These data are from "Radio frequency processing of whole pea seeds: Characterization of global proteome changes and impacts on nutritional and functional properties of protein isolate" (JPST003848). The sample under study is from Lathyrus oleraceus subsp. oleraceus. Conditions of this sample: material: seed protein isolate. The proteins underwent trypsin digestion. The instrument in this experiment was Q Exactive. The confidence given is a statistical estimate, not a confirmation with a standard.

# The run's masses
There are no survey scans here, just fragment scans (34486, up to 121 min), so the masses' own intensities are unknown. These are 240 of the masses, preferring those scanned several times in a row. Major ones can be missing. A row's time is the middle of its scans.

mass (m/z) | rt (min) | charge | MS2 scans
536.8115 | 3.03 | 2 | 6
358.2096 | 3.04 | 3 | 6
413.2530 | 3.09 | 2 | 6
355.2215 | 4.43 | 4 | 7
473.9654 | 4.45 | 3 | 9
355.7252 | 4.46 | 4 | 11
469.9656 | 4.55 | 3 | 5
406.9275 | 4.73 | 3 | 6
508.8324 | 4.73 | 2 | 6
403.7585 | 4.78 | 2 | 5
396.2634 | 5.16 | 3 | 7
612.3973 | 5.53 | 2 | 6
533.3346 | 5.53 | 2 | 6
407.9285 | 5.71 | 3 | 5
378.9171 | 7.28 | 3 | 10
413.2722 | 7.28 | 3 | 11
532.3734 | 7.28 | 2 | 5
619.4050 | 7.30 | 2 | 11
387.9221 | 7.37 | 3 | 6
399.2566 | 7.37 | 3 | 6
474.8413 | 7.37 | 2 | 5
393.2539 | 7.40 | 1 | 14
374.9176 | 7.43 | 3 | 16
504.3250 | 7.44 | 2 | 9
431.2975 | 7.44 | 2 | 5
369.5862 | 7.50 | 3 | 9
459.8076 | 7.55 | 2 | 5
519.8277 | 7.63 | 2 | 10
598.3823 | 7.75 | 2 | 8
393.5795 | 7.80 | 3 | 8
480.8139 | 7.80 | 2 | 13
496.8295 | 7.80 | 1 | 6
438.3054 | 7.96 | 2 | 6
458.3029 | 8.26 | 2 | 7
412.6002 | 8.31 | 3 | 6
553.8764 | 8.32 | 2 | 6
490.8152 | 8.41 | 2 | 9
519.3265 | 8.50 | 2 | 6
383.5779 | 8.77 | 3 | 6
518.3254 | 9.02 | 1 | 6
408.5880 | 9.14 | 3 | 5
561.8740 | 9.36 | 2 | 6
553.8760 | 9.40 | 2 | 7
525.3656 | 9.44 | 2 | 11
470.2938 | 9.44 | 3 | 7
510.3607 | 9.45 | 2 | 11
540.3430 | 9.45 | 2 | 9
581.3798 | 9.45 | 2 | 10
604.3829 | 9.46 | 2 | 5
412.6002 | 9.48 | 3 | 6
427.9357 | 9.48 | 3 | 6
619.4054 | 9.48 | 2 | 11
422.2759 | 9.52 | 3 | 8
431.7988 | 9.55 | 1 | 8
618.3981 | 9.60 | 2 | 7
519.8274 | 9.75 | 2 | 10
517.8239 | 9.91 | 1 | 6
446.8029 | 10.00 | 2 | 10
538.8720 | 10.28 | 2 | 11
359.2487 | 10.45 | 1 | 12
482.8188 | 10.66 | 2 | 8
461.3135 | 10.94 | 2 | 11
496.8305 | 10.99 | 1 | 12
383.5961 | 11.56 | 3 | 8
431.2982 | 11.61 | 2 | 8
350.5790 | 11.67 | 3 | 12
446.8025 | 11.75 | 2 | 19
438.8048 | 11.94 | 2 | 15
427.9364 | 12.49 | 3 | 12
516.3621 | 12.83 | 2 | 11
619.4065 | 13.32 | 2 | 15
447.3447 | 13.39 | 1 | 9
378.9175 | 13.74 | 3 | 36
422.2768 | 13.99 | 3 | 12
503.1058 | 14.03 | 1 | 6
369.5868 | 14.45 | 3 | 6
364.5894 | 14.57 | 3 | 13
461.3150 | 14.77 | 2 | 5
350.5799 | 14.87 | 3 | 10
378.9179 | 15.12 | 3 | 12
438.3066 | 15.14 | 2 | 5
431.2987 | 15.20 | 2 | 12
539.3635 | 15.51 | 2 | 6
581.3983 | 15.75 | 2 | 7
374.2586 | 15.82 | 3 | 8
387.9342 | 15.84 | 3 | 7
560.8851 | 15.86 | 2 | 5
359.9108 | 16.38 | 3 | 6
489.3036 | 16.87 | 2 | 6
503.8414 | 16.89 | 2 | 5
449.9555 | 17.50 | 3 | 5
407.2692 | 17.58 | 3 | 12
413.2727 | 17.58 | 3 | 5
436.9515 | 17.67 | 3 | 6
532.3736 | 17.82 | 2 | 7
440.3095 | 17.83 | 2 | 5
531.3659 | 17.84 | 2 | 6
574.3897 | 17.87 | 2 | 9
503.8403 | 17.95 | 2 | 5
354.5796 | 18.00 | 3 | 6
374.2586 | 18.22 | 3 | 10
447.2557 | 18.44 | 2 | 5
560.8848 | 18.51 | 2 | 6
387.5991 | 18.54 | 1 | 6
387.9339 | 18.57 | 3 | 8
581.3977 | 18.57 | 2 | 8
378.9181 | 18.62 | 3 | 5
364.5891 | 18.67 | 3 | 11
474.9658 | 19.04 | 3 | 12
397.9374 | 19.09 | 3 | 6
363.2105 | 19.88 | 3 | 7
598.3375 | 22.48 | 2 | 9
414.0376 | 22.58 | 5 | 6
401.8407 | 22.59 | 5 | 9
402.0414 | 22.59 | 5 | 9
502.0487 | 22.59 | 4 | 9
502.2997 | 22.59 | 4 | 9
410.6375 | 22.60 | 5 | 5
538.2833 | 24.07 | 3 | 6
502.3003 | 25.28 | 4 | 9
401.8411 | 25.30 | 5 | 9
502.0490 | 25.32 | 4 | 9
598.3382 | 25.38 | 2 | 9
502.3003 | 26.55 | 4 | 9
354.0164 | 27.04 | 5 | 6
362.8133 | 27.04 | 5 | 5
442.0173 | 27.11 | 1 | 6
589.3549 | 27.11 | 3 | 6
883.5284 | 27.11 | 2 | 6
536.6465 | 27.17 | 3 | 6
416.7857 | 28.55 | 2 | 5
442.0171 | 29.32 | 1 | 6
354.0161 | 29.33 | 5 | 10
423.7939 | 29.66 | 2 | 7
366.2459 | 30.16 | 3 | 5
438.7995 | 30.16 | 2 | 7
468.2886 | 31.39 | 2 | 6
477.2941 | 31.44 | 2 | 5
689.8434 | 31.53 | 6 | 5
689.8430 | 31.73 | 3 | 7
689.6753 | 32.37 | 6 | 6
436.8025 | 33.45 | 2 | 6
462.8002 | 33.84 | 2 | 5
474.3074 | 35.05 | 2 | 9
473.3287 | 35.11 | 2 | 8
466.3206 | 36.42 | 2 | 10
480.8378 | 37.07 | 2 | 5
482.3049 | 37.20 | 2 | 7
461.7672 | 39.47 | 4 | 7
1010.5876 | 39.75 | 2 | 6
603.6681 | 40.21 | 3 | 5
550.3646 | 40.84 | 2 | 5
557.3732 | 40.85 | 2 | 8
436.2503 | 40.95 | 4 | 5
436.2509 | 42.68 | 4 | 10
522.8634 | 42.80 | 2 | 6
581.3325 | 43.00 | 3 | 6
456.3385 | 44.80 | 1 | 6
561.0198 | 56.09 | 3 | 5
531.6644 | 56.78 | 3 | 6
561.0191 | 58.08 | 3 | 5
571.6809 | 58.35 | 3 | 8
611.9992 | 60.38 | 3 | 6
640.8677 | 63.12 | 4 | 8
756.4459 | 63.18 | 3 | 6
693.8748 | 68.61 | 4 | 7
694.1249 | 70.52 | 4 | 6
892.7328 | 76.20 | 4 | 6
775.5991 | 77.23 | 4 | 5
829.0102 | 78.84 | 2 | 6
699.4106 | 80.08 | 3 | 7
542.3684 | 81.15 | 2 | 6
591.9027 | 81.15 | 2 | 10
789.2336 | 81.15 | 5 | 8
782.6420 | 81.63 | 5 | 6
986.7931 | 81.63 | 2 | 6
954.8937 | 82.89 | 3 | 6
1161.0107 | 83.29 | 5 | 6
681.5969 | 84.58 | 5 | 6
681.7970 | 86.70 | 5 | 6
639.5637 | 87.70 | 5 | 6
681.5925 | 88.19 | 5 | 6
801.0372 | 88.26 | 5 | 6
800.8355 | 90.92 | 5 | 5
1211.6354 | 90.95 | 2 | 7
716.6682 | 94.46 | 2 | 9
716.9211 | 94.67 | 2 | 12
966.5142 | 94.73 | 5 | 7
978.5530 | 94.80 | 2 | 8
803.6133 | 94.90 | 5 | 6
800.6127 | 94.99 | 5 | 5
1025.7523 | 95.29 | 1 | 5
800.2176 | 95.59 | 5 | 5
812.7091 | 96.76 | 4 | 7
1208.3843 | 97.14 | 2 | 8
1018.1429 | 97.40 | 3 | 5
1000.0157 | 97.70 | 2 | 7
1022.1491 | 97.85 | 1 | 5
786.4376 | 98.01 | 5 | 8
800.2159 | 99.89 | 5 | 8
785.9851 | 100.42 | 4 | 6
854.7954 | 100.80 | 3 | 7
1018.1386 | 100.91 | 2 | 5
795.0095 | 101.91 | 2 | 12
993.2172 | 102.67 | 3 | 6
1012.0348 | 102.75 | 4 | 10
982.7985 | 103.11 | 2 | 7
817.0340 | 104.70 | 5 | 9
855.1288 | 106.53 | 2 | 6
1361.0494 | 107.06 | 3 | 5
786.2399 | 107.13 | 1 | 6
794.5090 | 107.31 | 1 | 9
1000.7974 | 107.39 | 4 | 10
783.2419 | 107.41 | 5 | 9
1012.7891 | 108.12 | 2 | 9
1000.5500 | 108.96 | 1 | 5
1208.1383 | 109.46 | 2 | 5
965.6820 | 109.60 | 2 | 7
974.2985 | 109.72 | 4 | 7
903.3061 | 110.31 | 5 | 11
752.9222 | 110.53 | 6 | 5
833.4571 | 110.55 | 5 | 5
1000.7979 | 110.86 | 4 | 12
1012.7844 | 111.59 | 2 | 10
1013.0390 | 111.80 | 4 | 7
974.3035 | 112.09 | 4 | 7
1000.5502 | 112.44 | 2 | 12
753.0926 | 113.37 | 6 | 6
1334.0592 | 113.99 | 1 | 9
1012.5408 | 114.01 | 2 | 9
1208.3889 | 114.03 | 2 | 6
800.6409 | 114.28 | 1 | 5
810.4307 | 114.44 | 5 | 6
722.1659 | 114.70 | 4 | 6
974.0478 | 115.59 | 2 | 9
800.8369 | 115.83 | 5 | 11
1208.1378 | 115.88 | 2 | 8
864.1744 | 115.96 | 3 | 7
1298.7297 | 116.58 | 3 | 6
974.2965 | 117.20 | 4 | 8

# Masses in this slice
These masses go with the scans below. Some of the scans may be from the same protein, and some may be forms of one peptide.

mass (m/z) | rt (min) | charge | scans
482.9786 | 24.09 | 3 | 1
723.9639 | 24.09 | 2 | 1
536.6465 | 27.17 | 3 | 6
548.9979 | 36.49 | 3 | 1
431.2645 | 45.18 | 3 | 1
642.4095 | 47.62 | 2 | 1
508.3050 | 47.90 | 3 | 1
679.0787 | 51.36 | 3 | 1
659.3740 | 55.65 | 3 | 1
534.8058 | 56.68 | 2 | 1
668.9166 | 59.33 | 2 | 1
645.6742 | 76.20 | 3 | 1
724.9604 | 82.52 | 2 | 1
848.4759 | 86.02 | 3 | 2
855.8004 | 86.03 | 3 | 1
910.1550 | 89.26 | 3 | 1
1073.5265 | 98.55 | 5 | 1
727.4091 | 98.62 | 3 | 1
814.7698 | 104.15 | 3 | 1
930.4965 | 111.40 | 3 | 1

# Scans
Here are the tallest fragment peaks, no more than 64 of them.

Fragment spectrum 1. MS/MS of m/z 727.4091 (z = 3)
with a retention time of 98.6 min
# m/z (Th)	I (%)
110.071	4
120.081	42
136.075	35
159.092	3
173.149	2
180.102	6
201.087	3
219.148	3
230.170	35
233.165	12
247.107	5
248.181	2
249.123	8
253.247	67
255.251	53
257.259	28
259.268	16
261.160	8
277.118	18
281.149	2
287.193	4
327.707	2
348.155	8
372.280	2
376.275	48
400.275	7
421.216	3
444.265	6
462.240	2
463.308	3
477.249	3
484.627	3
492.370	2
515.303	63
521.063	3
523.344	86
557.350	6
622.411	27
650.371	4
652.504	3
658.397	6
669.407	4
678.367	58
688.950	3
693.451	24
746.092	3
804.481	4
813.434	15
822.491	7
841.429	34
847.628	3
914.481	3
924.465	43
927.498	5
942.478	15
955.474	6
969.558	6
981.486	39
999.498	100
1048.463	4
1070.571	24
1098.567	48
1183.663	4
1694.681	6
Fragment annotation: 999.498 -> b7; 523.344 -> y2; 515.303 -> b3; 678.367 -> b4; 1098.567 -> b8; 376.275 -> y1; 924.465 -> b6-18; 120.081 -> immonium F; 981.486 -> b7-18; 136.075 -> immonium Y; 230.170 -> whole tag; 841.429 -> b5; 622.411 -> y3; 693.451 -> y4; 1070.571 -> a8; 277.118 -> int FE; 813.434 -> a5; 942.478 -> b6; 233.165 -> int IF-28; 348.155 -> int FEA; 249.123 -> int FE-28; 261.160 -> int IF; 822.491 -> y5; 400.275 -> b2; 969.558 -> y6; 650.371 -> a4; 804.481 -> y5-18; 287.193 -> b1; 914.481 -> a6; 201.087 -> int EA; 372.280 -> a2
Putative IDs:
  [+229.1629]-GLDYYTGVIFEAVFK[+229.1629] (near certain, 99%)

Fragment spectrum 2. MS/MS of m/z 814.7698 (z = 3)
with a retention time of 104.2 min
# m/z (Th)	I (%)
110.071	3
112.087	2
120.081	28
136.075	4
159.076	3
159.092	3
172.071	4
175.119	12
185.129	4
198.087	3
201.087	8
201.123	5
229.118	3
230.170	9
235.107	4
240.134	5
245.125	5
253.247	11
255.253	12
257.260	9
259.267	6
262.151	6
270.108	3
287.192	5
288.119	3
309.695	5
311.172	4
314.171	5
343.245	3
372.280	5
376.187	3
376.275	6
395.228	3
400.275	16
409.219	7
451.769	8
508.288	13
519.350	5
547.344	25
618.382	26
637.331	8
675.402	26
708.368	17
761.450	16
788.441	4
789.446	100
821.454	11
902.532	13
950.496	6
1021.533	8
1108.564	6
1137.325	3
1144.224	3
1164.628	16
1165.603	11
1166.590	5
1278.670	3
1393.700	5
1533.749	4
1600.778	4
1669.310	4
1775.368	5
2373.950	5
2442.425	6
Fragment annotation: 789.446 -> b6; 120.081 -> immonium F; 675.402 -> b5; 618.382 -> b4; 547.344 -> b3; 708.368 -> y6; 761.450 -> a6; 400.275 -> b2; 1164.628 -> b9; 902.532 -> b7; 508.288 -> y4; 175.119 -> y1; 821.454 -> y7; 230.170 -> whole tag; 637.331 -> y5; 201.087 -> int AE; 1021.533 -> y9; 409.219 -> y3; 1108.564 -> y10; 262.151 -> y2; 950.496 -> y8; 372.280 -> a2; 314.171 -> int AEL; 245.125 -> y2-17; 287.192 -> b1; 201.123 -> int DL-28; 519.350 -> a3; 1393.700 -> y13; 172.071 -> int GN; 235.107 -> int FS; 185.129 -> int LA; 229.118 -> int DL; 288.119 -> int SAE; 270.108 -> int SAE-18; 1278.670 -> y12; 376.187 -> int IFD; 159.076 -> int SA; 112.087 -> immonium R-17
Putative IDs:
  [+229.1629]-GIFAGNIFDLGSAELAEVFSR (near certain, 99%)

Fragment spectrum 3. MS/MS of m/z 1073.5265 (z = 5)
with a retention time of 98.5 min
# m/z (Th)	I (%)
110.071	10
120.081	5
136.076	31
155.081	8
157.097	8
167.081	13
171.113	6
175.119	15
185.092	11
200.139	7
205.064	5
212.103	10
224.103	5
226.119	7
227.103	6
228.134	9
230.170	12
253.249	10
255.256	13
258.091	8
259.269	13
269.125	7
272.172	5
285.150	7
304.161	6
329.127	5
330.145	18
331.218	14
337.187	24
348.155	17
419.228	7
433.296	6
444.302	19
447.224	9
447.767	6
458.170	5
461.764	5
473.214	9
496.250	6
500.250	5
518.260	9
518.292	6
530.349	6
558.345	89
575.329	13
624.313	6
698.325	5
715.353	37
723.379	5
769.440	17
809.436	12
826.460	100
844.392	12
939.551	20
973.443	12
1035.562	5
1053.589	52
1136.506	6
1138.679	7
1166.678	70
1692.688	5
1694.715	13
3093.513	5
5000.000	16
Fragment annotation: no assignments
Putative IDs: unassigned

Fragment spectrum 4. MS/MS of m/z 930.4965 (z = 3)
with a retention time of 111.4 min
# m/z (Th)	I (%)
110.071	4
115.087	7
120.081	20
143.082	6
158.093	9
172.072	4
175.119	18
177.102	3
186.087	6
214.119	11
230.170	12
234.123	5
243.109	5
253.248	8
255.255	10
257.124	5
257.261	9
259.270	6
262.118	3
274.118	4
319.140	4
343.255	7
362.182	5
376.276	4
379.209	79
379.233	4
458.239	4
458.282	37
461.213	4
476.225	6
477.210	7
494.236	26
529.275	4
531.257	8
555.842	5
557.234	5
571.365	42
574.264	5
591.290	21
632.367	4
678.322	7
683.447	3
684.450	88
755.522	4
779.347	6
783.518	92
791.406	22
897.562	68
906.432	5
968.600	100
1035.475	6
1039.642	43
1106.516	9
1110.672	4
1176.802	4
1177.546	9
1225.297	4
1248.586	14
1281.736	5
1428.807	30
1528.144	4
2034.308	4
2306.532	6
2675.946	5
Fragment annotation: 968.600 -> b7; 783.518 -> b5; 684.450 -> b4; 379.209 -> y3; 897.562 -> b6; 1039.642 -> b8; 571.365 -> b3; 458.282 -> b2; 1428.807 -> b12; 494.236 -> y4; 791.406 -> y7; 591.290 -> y5; 120.081 -> immonium F; 175.119 -> y1; 1248.586 -> y12; 230.170 -> whole tag; 214.119 -> int VN; 158.093 -> y1-17; 1177.546 -> y11; 1106.516 -> y10; 343.255 -> b1; 477.210 -> y4-17; 678.322 -> y6; 115.087 -> int AA-28; 143.082 -> int AA; 186.087 -> int NA; 476.225 -> y4-18; 1035.475 -> y9; 243.109 -> int AGN; 1281.736 -> b11; 574.264 -> y5-17; 362.182 -> y3-17; 234.123 -> int NF-28; 257.124 -> int NAA; 906.432 -> y8; 319.140 -> int GNF; 172.072 -> int GN; 1110.672 -> b9; 755.522 -> a5; 262.118 -> int NF
Putative IDs:
  [+229.1629]-IDILVNAAAGNFLAAAEDLSPN[+0.9840]GFR (near certain, 99%)

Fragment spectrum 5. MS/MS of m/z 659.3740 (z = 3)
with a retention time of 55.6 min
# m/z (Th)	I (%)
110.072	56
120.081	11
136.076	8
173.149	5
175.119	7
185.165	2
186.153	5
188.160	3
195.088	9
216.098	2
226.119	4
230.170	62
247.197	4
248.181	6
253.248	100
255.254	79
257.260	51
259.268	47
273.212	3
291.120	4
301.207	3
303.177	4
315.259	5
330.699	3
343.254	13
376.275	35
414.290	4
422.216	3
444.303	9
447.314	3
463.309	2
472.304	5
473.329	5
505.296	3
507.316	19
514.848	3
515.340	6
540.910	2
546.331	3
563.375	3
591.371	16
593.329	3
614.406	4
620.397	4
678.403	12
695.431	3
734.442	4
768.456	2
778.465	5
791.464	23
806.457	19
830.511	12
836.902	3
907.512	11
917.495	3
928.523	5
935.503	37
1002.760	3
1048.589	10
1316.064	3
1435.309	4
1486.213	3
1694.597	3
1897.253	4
Fragment annotation: 230.170 -> whole tag; 110.072 -> immonium H; 935.503 -> b6; 376.275 -> y1; 791.464 -> y5; 806.457 -> b5; 507.316 -> y2; 591.371 -> b3; 343.254 -> b1; 678.403 -> b4; 907.512 -> a6; 120.081 -> immonium F; 1048.589 -> b7; 444.303 -> b2; 315.259 -> a1; 928.523 -> y6; 778.465 -> a5; 620.397 -> y3; 734.442 -> y4; 917.495 -> b6-18; 593.329 -> b8^2; 422.216 -> int LHGN; 563.375 -> a3
Putative IDs:
  [+229.1629]-LTFSQELHGNIMK[+229.1629] (near certain, 99%)

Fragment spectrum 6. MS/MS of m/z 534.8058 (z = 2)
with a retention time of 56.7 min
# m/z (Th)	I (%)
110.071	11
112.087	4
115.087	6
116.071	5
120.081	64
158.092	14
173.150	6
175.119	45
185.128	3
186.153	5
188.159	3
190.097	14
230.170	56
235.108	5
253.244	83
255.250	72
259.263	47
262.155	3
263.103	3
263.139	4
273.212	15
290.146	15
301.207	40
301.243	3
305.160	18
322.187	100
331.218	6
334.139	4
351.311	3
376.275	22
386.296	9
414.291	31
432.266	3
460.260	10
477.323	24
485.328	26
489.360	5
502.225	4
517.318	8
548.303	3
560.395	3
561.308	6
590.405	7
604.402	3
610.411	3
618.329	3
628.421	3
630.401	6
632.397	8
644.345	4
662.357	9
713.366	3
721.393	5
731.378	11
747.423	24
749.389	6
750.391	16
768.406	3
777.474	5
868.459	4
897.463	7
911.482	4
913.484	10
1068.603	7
Fragment annotation: 322.187 -> y2; 120.081 -> immonium F; 230.170 -> whole tag; 175.119 -> y1; 301.207 -> b1; 414.291 -> b2; 485.328 -> b3; 747.423 -> b5; 305.160 -> y2-17; 750.391 -> y6-18; 273.212 -> a1; 158.092 -> y1-17; 386.296 -> a2; 632.397 -> b4; 1068.603 -> precursor; 235.108 -> int FD-28; 112.087 -> immonium R-17; 334.139 -> int AFD; 263.103 -> int FD; 604.402 -> a4; 185.128 -> int IA; 768.406 -> y6
Putative IDs:
  [+229.1629]-AIAFDFR (near certain, 98%)

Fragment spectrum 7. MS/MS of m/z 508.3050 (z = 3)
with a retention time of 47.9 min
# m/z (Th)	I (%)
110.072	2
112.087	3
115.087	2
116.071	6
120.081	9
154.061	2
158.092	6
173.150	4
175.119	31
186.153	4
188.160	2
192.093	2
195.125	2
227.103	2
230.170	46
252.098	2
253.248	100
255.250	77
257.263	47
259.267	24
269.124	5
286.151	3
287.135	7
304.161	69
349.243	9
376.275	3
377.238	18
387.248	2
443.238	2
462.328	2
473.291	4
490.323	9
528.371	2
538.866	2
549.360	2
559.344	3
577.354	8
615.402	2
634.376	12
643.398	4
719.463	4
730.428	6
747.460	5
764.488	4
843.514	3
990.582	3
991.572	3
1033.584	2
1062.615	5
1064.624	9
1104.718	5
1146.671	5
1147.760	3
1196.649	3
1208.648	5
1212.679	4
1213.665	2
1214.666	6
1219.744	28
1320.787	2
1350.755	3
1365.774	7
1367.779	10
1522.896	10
Fragment annotation: 304.161 -> y2; 230.170 -> whole tag; 175.119 -> y1; 1219.744 -> b7; 377.238 -> b1; 634.376 -> b4; 1522.896 -> precursor; 349.243 -> a1; 120.081 -> immonium F; 490.323 -> b2; 577.354 -> b3; 287.135 -> y2-17; 158.092 -> y1-17; 1146.671 -> y8; 747.460 -> b5; 1104.718 -> b6; 719.463 -> a5; 643.398 -> int GLK[+229.1629]D; 112.087 -> immonium R-17; 286.151 -> y2-18; 559.344 -> b3-18; 549.360 -> a3; 1033.584 -> y7; 462.328 -> a2; 615.402 -> int SGLK[+229.1629]; 528.371 -> int GLK[+229.1629]
Putative IDs:
  [+229.1629]-FLSGLK[+229.1629]DER (near certain, 99%)

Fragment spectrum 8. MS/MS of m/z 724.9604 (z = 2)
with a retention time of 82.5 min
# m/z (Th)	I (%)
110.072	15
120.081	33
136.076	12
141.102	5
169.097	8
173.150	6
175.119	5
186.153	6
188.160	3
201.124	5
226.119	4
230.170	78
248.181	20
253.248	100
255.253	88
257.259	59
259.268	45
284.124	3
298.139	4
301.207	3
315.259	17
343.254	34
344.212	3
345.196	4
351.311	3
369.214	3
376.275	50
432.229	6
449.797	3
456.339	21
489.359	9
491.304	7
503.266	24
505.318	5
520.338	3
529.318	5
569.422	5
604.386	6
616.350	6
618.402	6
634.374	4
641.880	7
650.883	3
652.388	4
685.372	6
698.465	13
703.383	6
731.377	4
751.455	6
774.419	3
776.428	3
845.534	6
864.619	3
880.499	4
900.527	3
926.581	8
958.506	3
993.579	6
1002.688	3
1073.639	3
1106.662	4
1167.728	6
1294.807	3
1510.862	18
Fragment annotation: 230.170 -> whole tag; 376.275 -> y1; 343.254 -> b1; 120.081 -> immonium F; 456.339 -> b2; 315.259 -> a1; 698.465 -> b4; 491.304 -> y2; 751.455 -> y4; 845.534 -> b5; 993.579 -> y6; 604.386 -> y3; 569.422 -> b3; 1106.662 -> y7; 880.499 -> y5; 1073.639 -> b7
Putative IDs:
  [+229.1629]-LIIEFLDK[+229.1629] (near certain, 99%)

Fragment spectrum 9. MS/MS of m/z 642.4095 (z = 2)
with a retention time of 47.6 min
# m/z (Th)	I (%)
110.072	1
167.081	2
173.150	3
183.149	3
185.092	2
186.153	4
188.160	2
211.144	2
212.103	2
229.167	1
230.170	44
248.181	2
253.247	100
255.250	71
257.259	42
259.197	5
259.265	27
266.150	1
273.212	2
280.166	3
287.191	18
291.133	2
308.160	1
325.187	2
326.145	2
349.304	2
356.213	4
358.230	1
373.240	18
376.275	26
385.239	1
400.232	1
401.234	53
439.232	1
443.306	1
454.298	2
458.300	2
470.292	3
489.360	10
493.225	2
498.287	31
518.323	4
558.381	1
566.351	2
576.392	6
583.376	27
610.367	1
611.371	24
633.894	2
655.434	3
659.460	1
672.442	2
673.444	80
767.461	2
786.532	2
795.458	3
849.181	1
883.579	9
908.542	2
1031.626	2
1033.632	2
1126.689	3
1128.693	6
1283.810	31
Fragment annotation: 673.444 -> y4; 401.234 -> b2; 230.170 -> whole tag; 1283.810 -> precursor; 498.287 -> b3; 583.376 -> a4; 376.275 -> y1; 611.371 -> b4; 287.191 -> b1; 373.240 -> a2; 489.360 -> y2; 883.579 -> y6; 576.392 -> y3; 259.197 -> a1; 183.149 -> int PI-28; 795.458 -> b6; 655.434 -> y4-18; 470.292 -> a3; 786.532 -> y5; 185.092 -> int PS; 633.894 -> precursor-17^2; 211.144 -> int PI; 167.081 -> int PS-18; 212.103 -> int NP; 767.461 -> a6; 325.187 -> int NPI; 908.542 -> b7; 558.381 -> y3-18
Putative IDs:
  [+229.1629]-GNPIPSIK[+229.1629] (near certain, 99%)

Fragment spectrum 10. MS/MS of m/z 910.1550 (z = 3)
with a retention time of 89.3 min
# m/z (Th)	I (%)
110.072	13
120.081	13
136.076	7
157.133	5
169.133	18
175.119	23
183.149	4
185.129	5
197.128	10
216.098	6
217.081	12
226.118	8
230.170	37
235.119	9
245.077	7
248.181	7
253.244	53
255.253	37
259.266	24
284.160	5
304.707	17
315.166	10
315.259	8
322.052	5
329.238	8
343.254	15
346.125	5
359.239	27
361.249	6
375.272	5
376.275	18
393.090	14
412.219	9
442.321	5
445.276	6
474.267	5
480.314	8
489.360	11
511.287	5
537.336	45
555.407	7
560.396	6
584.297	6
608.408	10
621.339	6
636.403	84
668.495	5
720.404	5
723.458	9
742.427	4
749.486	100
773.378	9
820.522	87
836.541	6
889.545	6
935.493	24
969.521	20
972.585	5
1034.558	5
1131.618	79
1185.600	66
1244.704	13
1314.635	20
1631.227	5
Fragment annotation: 749.486 -> b5; 820.522 -> b6; 636.403 -> b4; 1131.618 -> y10; 1185.600 -> b9; 537.336 -> b3; 230.170 -> whole tag; 359.239 -> y3; 935.493 -> y8; 175.119 -> y1; 1314.635 -> b10; 969.521 -> b7; 169.133 -> int PV-28; 343.254 -> b1; 110.072 -> immonium H; 1244.704 -> y11; 120.081 -> immonium F; 217.081 -> int TD; 608.408 -> a4; 315.166 -> int VSQ; 197.128 -> int PV; 412.219 -> int PVSQ; 480.314 -> b2; 315.259 -> a1; 245.077 -> int DE; 584.297 -> b9-18^2; 216.098 -> int SQ; 621.339 -> y5; 474.267 -> y4; 511.287 -> int PVSQV; 346.125 -> int TDE; 1034.558 -> y9; 284.160 -> int PVS; 720.404 -> y6; 157.133 -> int LA-28; 185.129 -> int LA
Putative IDs:
  [+229.1629]-IHGVLAC[+45.9877]TDEAVLPVSQVFDAIR (very likely, 90%)

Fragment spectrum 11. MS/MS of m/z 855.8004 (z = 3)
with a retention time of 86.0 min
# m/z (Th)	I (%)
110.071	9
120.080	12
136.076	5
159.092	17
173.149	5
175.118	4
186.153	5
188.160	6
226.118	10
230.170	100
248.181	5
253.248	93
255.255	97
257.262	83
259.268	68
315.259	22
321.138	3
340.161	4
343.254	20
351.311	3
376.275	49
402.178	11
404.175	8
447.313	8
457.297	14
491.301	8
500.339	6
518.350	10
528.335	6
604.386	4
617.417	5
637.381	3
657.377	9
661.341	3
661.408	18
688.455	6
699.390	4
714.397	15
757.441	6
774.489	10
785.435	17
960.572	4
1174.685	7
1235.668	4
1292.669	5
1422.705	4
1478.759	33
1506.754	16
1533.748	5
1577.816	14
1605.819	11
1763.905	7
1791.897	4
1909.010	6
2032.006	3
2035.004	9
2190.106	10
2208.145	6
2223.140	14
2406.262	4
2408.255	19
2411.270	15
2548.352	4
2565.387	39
Fragment annotation: no assignments
Putative IDs: no peptide assigned

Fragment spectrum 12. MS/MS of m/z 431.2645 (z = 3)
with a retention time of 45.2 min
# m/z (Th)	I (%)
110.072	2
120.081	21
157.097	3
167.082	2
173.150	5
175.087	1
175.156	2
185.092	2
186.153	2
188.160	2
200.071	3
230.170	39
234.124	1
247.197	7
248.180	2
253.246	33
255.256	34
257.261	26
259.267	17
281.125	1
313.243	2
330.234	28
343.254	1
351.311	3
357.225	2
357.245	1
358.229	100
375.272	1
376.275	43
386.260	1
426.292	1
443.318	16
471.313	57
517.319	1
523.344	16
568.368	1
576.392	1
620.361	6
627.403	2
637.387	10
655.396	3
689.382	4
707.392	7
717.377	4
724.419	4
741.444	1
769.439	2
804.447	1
Fragment annotation: 358.229 -> b1; 471.313 -> b2; 376.275 -> y1; 230.170 -> whole tag; 330.234 -> a1; 120.081 -> immonium F; 523.344 -> y2; 443.318 -> a2; 637.387 -> y3; 707.392 -> y4-17; 620.361 -> y3-17; 724.419 -> y4; 655.396 -> b4; 157.097 -> int PS-28; 627.403 -> a4; 769.439 -> b5; 167.082 -> int PS-18; 185.092 -> int PS; 804.447 -> y5-17; 741.444 -> a5; 568.368 -> b3
Putative IDs:
  [+229.1629]-QLPSNFK[+229.1629] (near certain, 99%)

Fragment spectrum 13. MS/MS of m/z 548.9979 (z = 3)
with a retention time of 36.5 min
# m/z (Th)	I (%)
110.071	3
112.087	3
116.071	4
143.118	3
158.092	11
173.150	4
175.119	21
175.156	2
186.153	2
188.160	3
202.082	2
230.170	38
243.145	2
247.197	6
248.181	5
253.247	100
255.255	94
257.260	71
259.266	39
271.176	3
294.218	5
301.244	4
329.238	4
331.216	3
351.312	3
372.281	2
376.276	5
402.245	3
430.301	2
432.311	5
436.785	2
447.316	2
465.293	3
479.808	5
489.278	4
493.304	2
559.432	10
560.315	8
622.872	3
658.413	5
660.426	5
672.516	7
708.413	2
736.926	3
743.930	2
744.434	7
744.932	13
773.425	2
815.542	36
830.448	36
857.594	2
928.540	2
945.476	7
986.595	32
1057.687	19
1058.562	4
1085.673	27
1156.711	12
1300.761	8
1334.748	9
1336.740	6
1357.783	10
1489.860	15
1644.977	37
Fragment annotation: 230.170 -> whole tag; 1644.977 -> precursor; 815.542 -> b3; 830.448 -> y10; 986.595 -> b6; 1085.673 -> b7; 175.119 -> y1; 1156.711 -> b8; 158.092 -> y1-17; 1357.783 -> b11; 559.432 -> a1; 1300.761 -> b10; 560.315 -> y6; 945.476 -> y11; 672.516 -> a2; 294.218 -> b1^2; 1058.562 -> y12; 489.278 -> y5; 271.176 -> y2-17; 112.087 -> immonium R-17; 465.293 -> b5^2; 402.245 -> y4; 436.785 -> b4^2; 773.425 -> y9; 202.082 -> int SGG
Putative IDs:
  [+229.1629]-K[+229.1629]LDGGGVASGGLR (near certain, 99%)

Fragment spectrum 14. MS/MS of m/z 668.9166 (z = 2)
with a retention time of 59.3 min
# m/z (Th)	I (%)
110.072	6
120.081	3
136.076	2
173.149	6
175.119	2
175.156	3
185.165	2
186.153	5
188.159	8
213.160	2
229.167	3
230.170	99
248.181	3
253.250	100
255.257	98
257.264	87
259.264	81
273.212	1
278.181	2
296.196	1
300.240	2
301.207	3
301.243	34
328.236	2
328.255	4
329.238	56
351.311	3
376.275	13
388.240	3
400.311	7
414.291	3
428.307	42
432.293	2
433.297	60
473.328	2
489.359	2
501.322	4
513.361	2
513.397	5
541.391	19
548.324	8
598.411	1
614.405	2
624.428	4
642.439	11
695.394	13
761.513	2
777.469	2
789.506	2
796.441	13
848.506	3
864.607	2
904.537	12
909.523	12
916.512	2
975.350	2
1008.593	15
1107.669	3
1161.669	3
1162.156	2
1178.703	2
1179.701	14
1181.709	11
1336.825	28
Fragment annotation: 230.170 -> whole tag; 433.297 -> y2; 329.238 -> b1; 428.307 -> b2; 301.243 -> a1; 1336.825 -> precursor; 541.391 -> b3; 1008.593 -> y7; 376.275 -> y1; 695.394 -> y4; 796.441 -> y5; 909.523 -> y6; 904.537 -> b6; 642.439 -> b4; 548.324 -> y3; 400.311 -> a2; 513.397 -> a3; 624.428 -> b4-18; 120.081 -> immonium F; 761.513 -> a5; 789.506 -> b5
Putative IDs:
  [+229.1629]-VVLTFDGK[+229.1629] (near certain, 99%)

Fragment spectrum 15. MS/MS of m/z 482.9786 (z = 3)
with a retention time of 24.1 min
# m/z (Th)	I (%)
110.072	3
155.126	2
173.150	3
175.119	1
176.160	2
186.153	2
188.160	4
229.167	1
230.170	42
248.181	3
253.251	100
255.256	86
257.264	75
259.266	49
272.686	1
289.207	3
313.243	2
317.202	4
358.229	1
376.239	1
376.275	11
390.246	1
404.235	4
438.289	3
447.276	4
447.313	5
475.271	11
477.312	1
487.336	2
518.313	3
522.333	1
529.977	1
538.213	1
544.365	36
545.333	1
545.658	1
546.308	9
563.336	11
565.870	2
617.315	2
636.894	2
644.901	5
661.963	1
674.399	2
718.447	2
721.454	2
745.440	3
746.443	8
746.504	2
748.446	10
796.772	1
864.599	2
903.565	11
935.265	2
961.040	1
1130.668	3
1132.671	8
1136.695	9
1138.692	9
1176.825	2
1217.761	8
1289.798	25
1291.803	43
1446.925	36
Fragment annotation: 230.170 -> whole tag; 1446.925 -> precursor; 544.365 -> y3; 376.275 -> y1; 903.565 -> b5; 475.271 -> b3; 546.308 -> b4; 447.313 -> y2; 404.235 -> b2; 447.276 -> a3; 317.202 -> b1; 289.207 -> a1; 518.313 -> a4; 565.870 -> y7^2; 376.239 -> a2; 272.686 -> y3^2
Putative IDs:
  [+229.1629]-SSAAK[+229.1629]PAK[+229.1629] (very likely, 90%)

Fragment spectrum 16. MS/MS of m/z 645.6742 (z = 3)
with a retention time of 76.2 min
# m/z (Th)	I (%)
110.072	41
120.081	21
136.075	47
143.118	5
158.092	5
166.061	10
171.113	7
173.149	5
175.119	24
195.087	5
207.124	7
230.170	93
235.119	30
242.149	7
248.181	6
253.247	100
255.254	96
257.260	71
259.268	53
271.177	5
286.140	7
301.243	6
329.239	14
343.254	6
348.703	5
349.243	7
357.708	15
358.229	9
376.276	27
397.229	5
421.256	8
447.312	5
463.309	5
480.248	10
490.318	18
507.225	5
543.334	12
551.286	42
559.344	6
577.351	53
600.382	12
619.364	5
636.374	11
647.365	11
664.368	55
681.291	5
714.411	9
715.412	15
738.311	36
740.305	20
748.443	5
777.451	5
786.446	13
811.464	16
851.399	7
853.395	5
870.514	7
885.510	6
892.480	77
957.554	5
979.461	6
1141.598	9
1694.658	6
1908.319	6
Fragment annotation: 230.170 -> whole tag; 738.311 -> b5; 175.119 -> y1; 715.412 -> y7; 786.446 -> y8; 600.382 -> y6; 358.229 -> b1; 851.399 -> b6; 885.510 -> y9; 979.461 -> b7; 507.225 -> b2; 681.291 -> b4; 271.177 -> y2-17; 158.092 -> y1-17
Putative IDs:
  [+229.1629]-QC[+45.9877]SSGLQAVADVAAAIR (very likely, 90%)

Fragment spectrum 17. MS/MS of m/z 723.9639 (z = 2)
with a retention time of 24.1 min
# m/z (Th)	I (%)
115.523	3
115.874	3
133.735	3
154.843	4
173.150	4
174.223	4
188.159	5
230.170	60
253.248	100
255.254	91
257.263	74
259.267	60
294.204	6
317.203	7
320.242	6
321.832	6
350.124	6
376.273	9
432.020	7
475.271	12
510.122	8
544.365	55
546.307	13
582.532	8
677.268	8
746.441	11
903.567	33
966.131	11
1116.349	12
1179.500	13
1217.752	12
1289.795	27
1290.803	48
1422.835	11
The same neutral mass as scan 15, in a different charge state and at about the same time. Shared peaks include that scan's b1, b3, b4, b5, y1 and y3.
Fragment annotation: 230.170 -> whole tag; 544.365 -> y3; 903.567 -> b5; 546.307 -> b4; 475.271 -> b3; 376.273 -> y1; 317.203 -> b1
Putative IDs:
  [+229.1629]-SSAAK[+229.1629]PAK[+229.1629] (near certain, 98%)

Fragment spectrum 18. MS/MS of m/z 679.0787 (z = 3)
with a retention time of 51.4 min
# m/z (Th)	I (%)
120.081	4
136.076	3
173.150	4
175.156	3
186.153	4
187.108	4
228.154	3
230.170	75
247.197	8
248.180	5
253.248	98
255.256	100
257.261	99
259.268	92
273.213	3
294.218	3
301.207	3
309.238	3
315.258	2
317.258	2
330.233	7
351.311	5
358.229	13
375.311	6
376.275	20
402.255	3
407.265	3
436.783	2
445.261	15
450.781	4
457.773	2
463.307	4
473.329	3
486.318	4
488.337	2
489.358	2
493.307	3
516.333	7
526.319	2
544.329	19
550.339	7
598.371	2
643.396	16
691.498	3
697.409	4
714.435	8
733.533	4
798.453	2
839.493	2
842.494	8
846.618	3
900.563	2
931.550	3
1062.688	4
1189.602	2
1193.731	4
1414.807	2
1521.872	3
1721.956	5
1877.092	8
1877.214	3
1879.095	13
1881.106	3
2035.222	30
Fragment annotation: 230.170 -> whole tag; 2035.222 -> precursor; 376.275 -> y1; 544.329 -> b3; 643.396 -> b4; 445.261 -> b2; 358.229 -> b1; 842.494 -> b6; 714.435 -> b5; 330.233 -> a1; 516.333 -> a3; 697.409 -> b5-17; 1193.731 -> y6; 1062.688 -> y5; 733.533 -> y2; 846.618 -> y3; 526.319 -> b3-18; 488.337 -> y4^2; 1189.602 -> b9
Putative IDs:
  [+229.1629]-QSVVAQMSELK[+229.1629]K[+229.1629] (near certain, 99%)

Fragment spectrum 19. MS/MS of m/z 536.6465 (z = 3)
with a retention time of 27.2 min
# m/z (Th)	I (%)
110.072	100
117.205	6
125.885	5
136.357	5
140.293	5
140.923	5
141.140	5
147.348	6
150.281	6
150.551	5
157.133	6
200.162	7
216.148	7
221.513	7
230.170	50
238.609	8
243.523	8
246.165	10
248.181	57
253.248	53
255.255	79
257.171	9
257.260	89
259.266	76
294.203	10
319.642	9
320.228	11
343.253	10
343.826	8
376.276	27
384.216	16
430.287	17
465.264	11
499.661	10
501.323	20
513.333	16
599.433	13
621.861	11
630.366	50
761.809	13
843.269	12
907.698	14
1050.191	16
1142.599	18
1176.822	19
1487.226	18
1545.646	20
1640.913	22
Fragment annotation: no assignments
Putative IDs: no reliable match

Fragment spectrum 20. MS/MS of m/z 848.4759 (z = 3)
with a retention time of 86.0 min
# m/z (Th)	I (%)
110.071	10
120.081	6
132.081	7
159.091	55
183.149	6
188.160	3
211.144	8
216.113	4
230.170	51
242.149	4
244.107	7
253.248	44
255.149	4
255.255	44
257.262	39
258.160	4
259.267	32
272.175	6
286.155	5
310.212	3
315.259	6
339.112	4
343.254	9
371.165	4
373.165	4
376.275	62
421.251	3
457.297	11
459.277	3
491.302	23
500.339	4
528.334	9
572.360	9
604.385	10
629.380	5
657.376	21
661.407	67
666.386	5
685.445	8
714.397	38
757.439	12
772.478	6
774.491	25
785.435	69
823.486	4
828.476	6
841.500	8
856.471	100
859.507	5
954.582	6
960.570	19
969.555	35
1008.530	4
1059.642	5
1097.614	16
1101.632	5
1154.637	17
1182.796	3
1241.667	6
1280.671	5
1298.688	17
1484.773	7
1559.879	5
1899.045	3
Fragment annotation: 856.471 -> b7; 785.435 -> b6; 661.407 -> y4; 376.275 -> y1; 159.091 -> immonium W; 230.170 -> whole tag; 714.397 -> b5; 969.555 -> b8; 774.491 -> y5; 491.302 -> y2; 657.376 -> b4; 960.570 -> y6; 1154.637 -> b10; 1298.688 -> b12; 1097.614 -> b9; 757.439 -> a6; 457.297 -> b2; 604.385 -> y3; 343.254 -> b1; 528.334 -> b3; 1484.773 -> b13; 244.107 -> int GW; 315.259 -> a1; 828.476 -> a7; 1241.667 -> b11; 1059.642 -> y7; 1280.671 -> b12-18; 629.380 -> a4; 286.155 -> int WV; 258.160 -> int WV-28; 500.339 -> a3; 242.149 -> int LQ; 216.113 -> int GW-28
Putative IDs:
  [+229.1629]-INAEGAALQGSGWVWLGLDK[+229.1629] (near certain, 99%)

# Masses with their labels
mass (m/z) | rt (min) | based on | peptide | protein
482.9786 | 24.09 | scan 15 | [+229.1629]-SSAAK[+229.1629]PAK[+229.1629] | H15 domain-containing protein (A0A9D5AW65)
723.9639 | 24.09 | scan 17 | [+229.1629]-SSAAK[+229.1629]PAK[+229.1629] | H15 domain-containing protein (A0A9D5AW65)
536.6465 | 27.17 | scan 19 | unassigned | -
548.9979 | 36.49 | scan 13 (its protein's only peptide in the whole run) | [+229.1629]-K[+229.1629]LDGGGVASGGLR | KDSA (rests on one peptide)
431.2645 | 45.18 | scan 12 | [+229.1629]-QLPSNFK[+229.1629] | H15 domain-containing protein (A0A9D5AW65)
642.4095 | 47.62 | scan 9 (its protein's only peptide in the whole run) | [+229.1629]-GNPIPSIK[+229.1629] | Ig-like domain-containing protein (A0A9D4VYB9) (rests on one peptide)
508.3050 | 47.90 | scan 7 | [+229.1629]-FLSGLK[+229.1629]DER | 6-phosphogluconate dehydrogenase, decarboxylating (A0A9D4Y793)
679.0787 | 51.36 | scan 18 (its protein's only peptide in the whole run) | [+229.1629]-QSVVAQMSELK[+229.1629]K[+229.1629] | Prefoldin subunit 4 (A0A9D4WCY2) (rests on one peptide)
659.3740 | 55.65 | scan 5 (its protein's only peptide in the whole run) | [+229.1629]-LTFSQELHGNIMK[+229.1629] | AP-4 complex subunit mu (A0A9D4WLE5) (rests on one peptide)
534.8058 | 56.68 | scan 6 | [+229.1629]-AIAFDFR | AB hydrolase-1 domain-containing protein (A0A9D4X193)
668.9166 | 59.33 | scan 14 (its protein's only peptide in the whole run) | [+229.1629]-VVLTFDGK[+229.1629] | CYN (rests on one peptide)
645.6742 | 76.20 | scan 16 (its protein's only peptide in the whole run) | [+229.1629]-QC[+45.9877]SSGLQAVADVAAAIR | acetyl-CoA C-acyltransferase (A0A9D4W455) (rests on one peptide)
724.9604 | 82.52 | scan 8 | [+229.1629]-LIIEFLDK[+229.1629] | AB hydrolase-1 domain-containing protein (A0A9D4X193)
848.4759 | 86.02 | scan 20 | [+229.1629]-INAEGAALQGSGWVWLGLDK[+229.1629] | Superoxide dismutase (A0A9D5AH16)
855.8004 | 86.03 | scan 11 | unassigned | -
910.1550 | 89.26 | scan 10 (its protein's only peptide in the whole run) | [+229.1629]-IHGVLAC[+45.9877]TDEAVLPVSQVFDAIR | Anamorsin homolog (A0A9D4ZWA8) (rests on one peptide)
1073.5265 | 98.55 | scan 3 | unassigned | -
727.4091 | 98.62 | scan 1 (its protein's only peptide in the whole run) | [+229.1629]-GLDYYTGVIFEAVFK[+229.1629] | phenylalanine ammonia-lyase (A0A9D4W4V8) (rests on one peptide)
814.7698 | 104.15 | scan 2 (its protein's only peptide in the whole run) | [+229.1629]-GIFAGNIFDLGSAELAEVFSR | Damage-control phosphatase ARMT1-like metal-binding domain-containing protein (A0A9D4WA49) (rests on one peptide)
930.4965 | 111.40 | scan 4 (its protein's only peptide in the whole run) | [+229.1629]-IDILVNAAAGNFLAAAEDLSPN[+0.9840]GFR | 2,4-dienoyl-CoA reductase [(3E)-enoyl-CoA-producing] (A0A9D5AV80) (rests on one peptide)

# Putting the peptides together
- Scans 6 and 8: 2 peptides of AB hydrolase-1 domain-containing protein (KIW84_057505, A0A9D4X193). These scans cover residues 55-61 and 303-310 of its 313 residues.
- Scans 12, 15 and 17: 2 peptides of H15 domain-containing protein (KIW84_032098, A0A9D5AW65). These scans cover residues 93-99 and 128-135 of its 298 residues.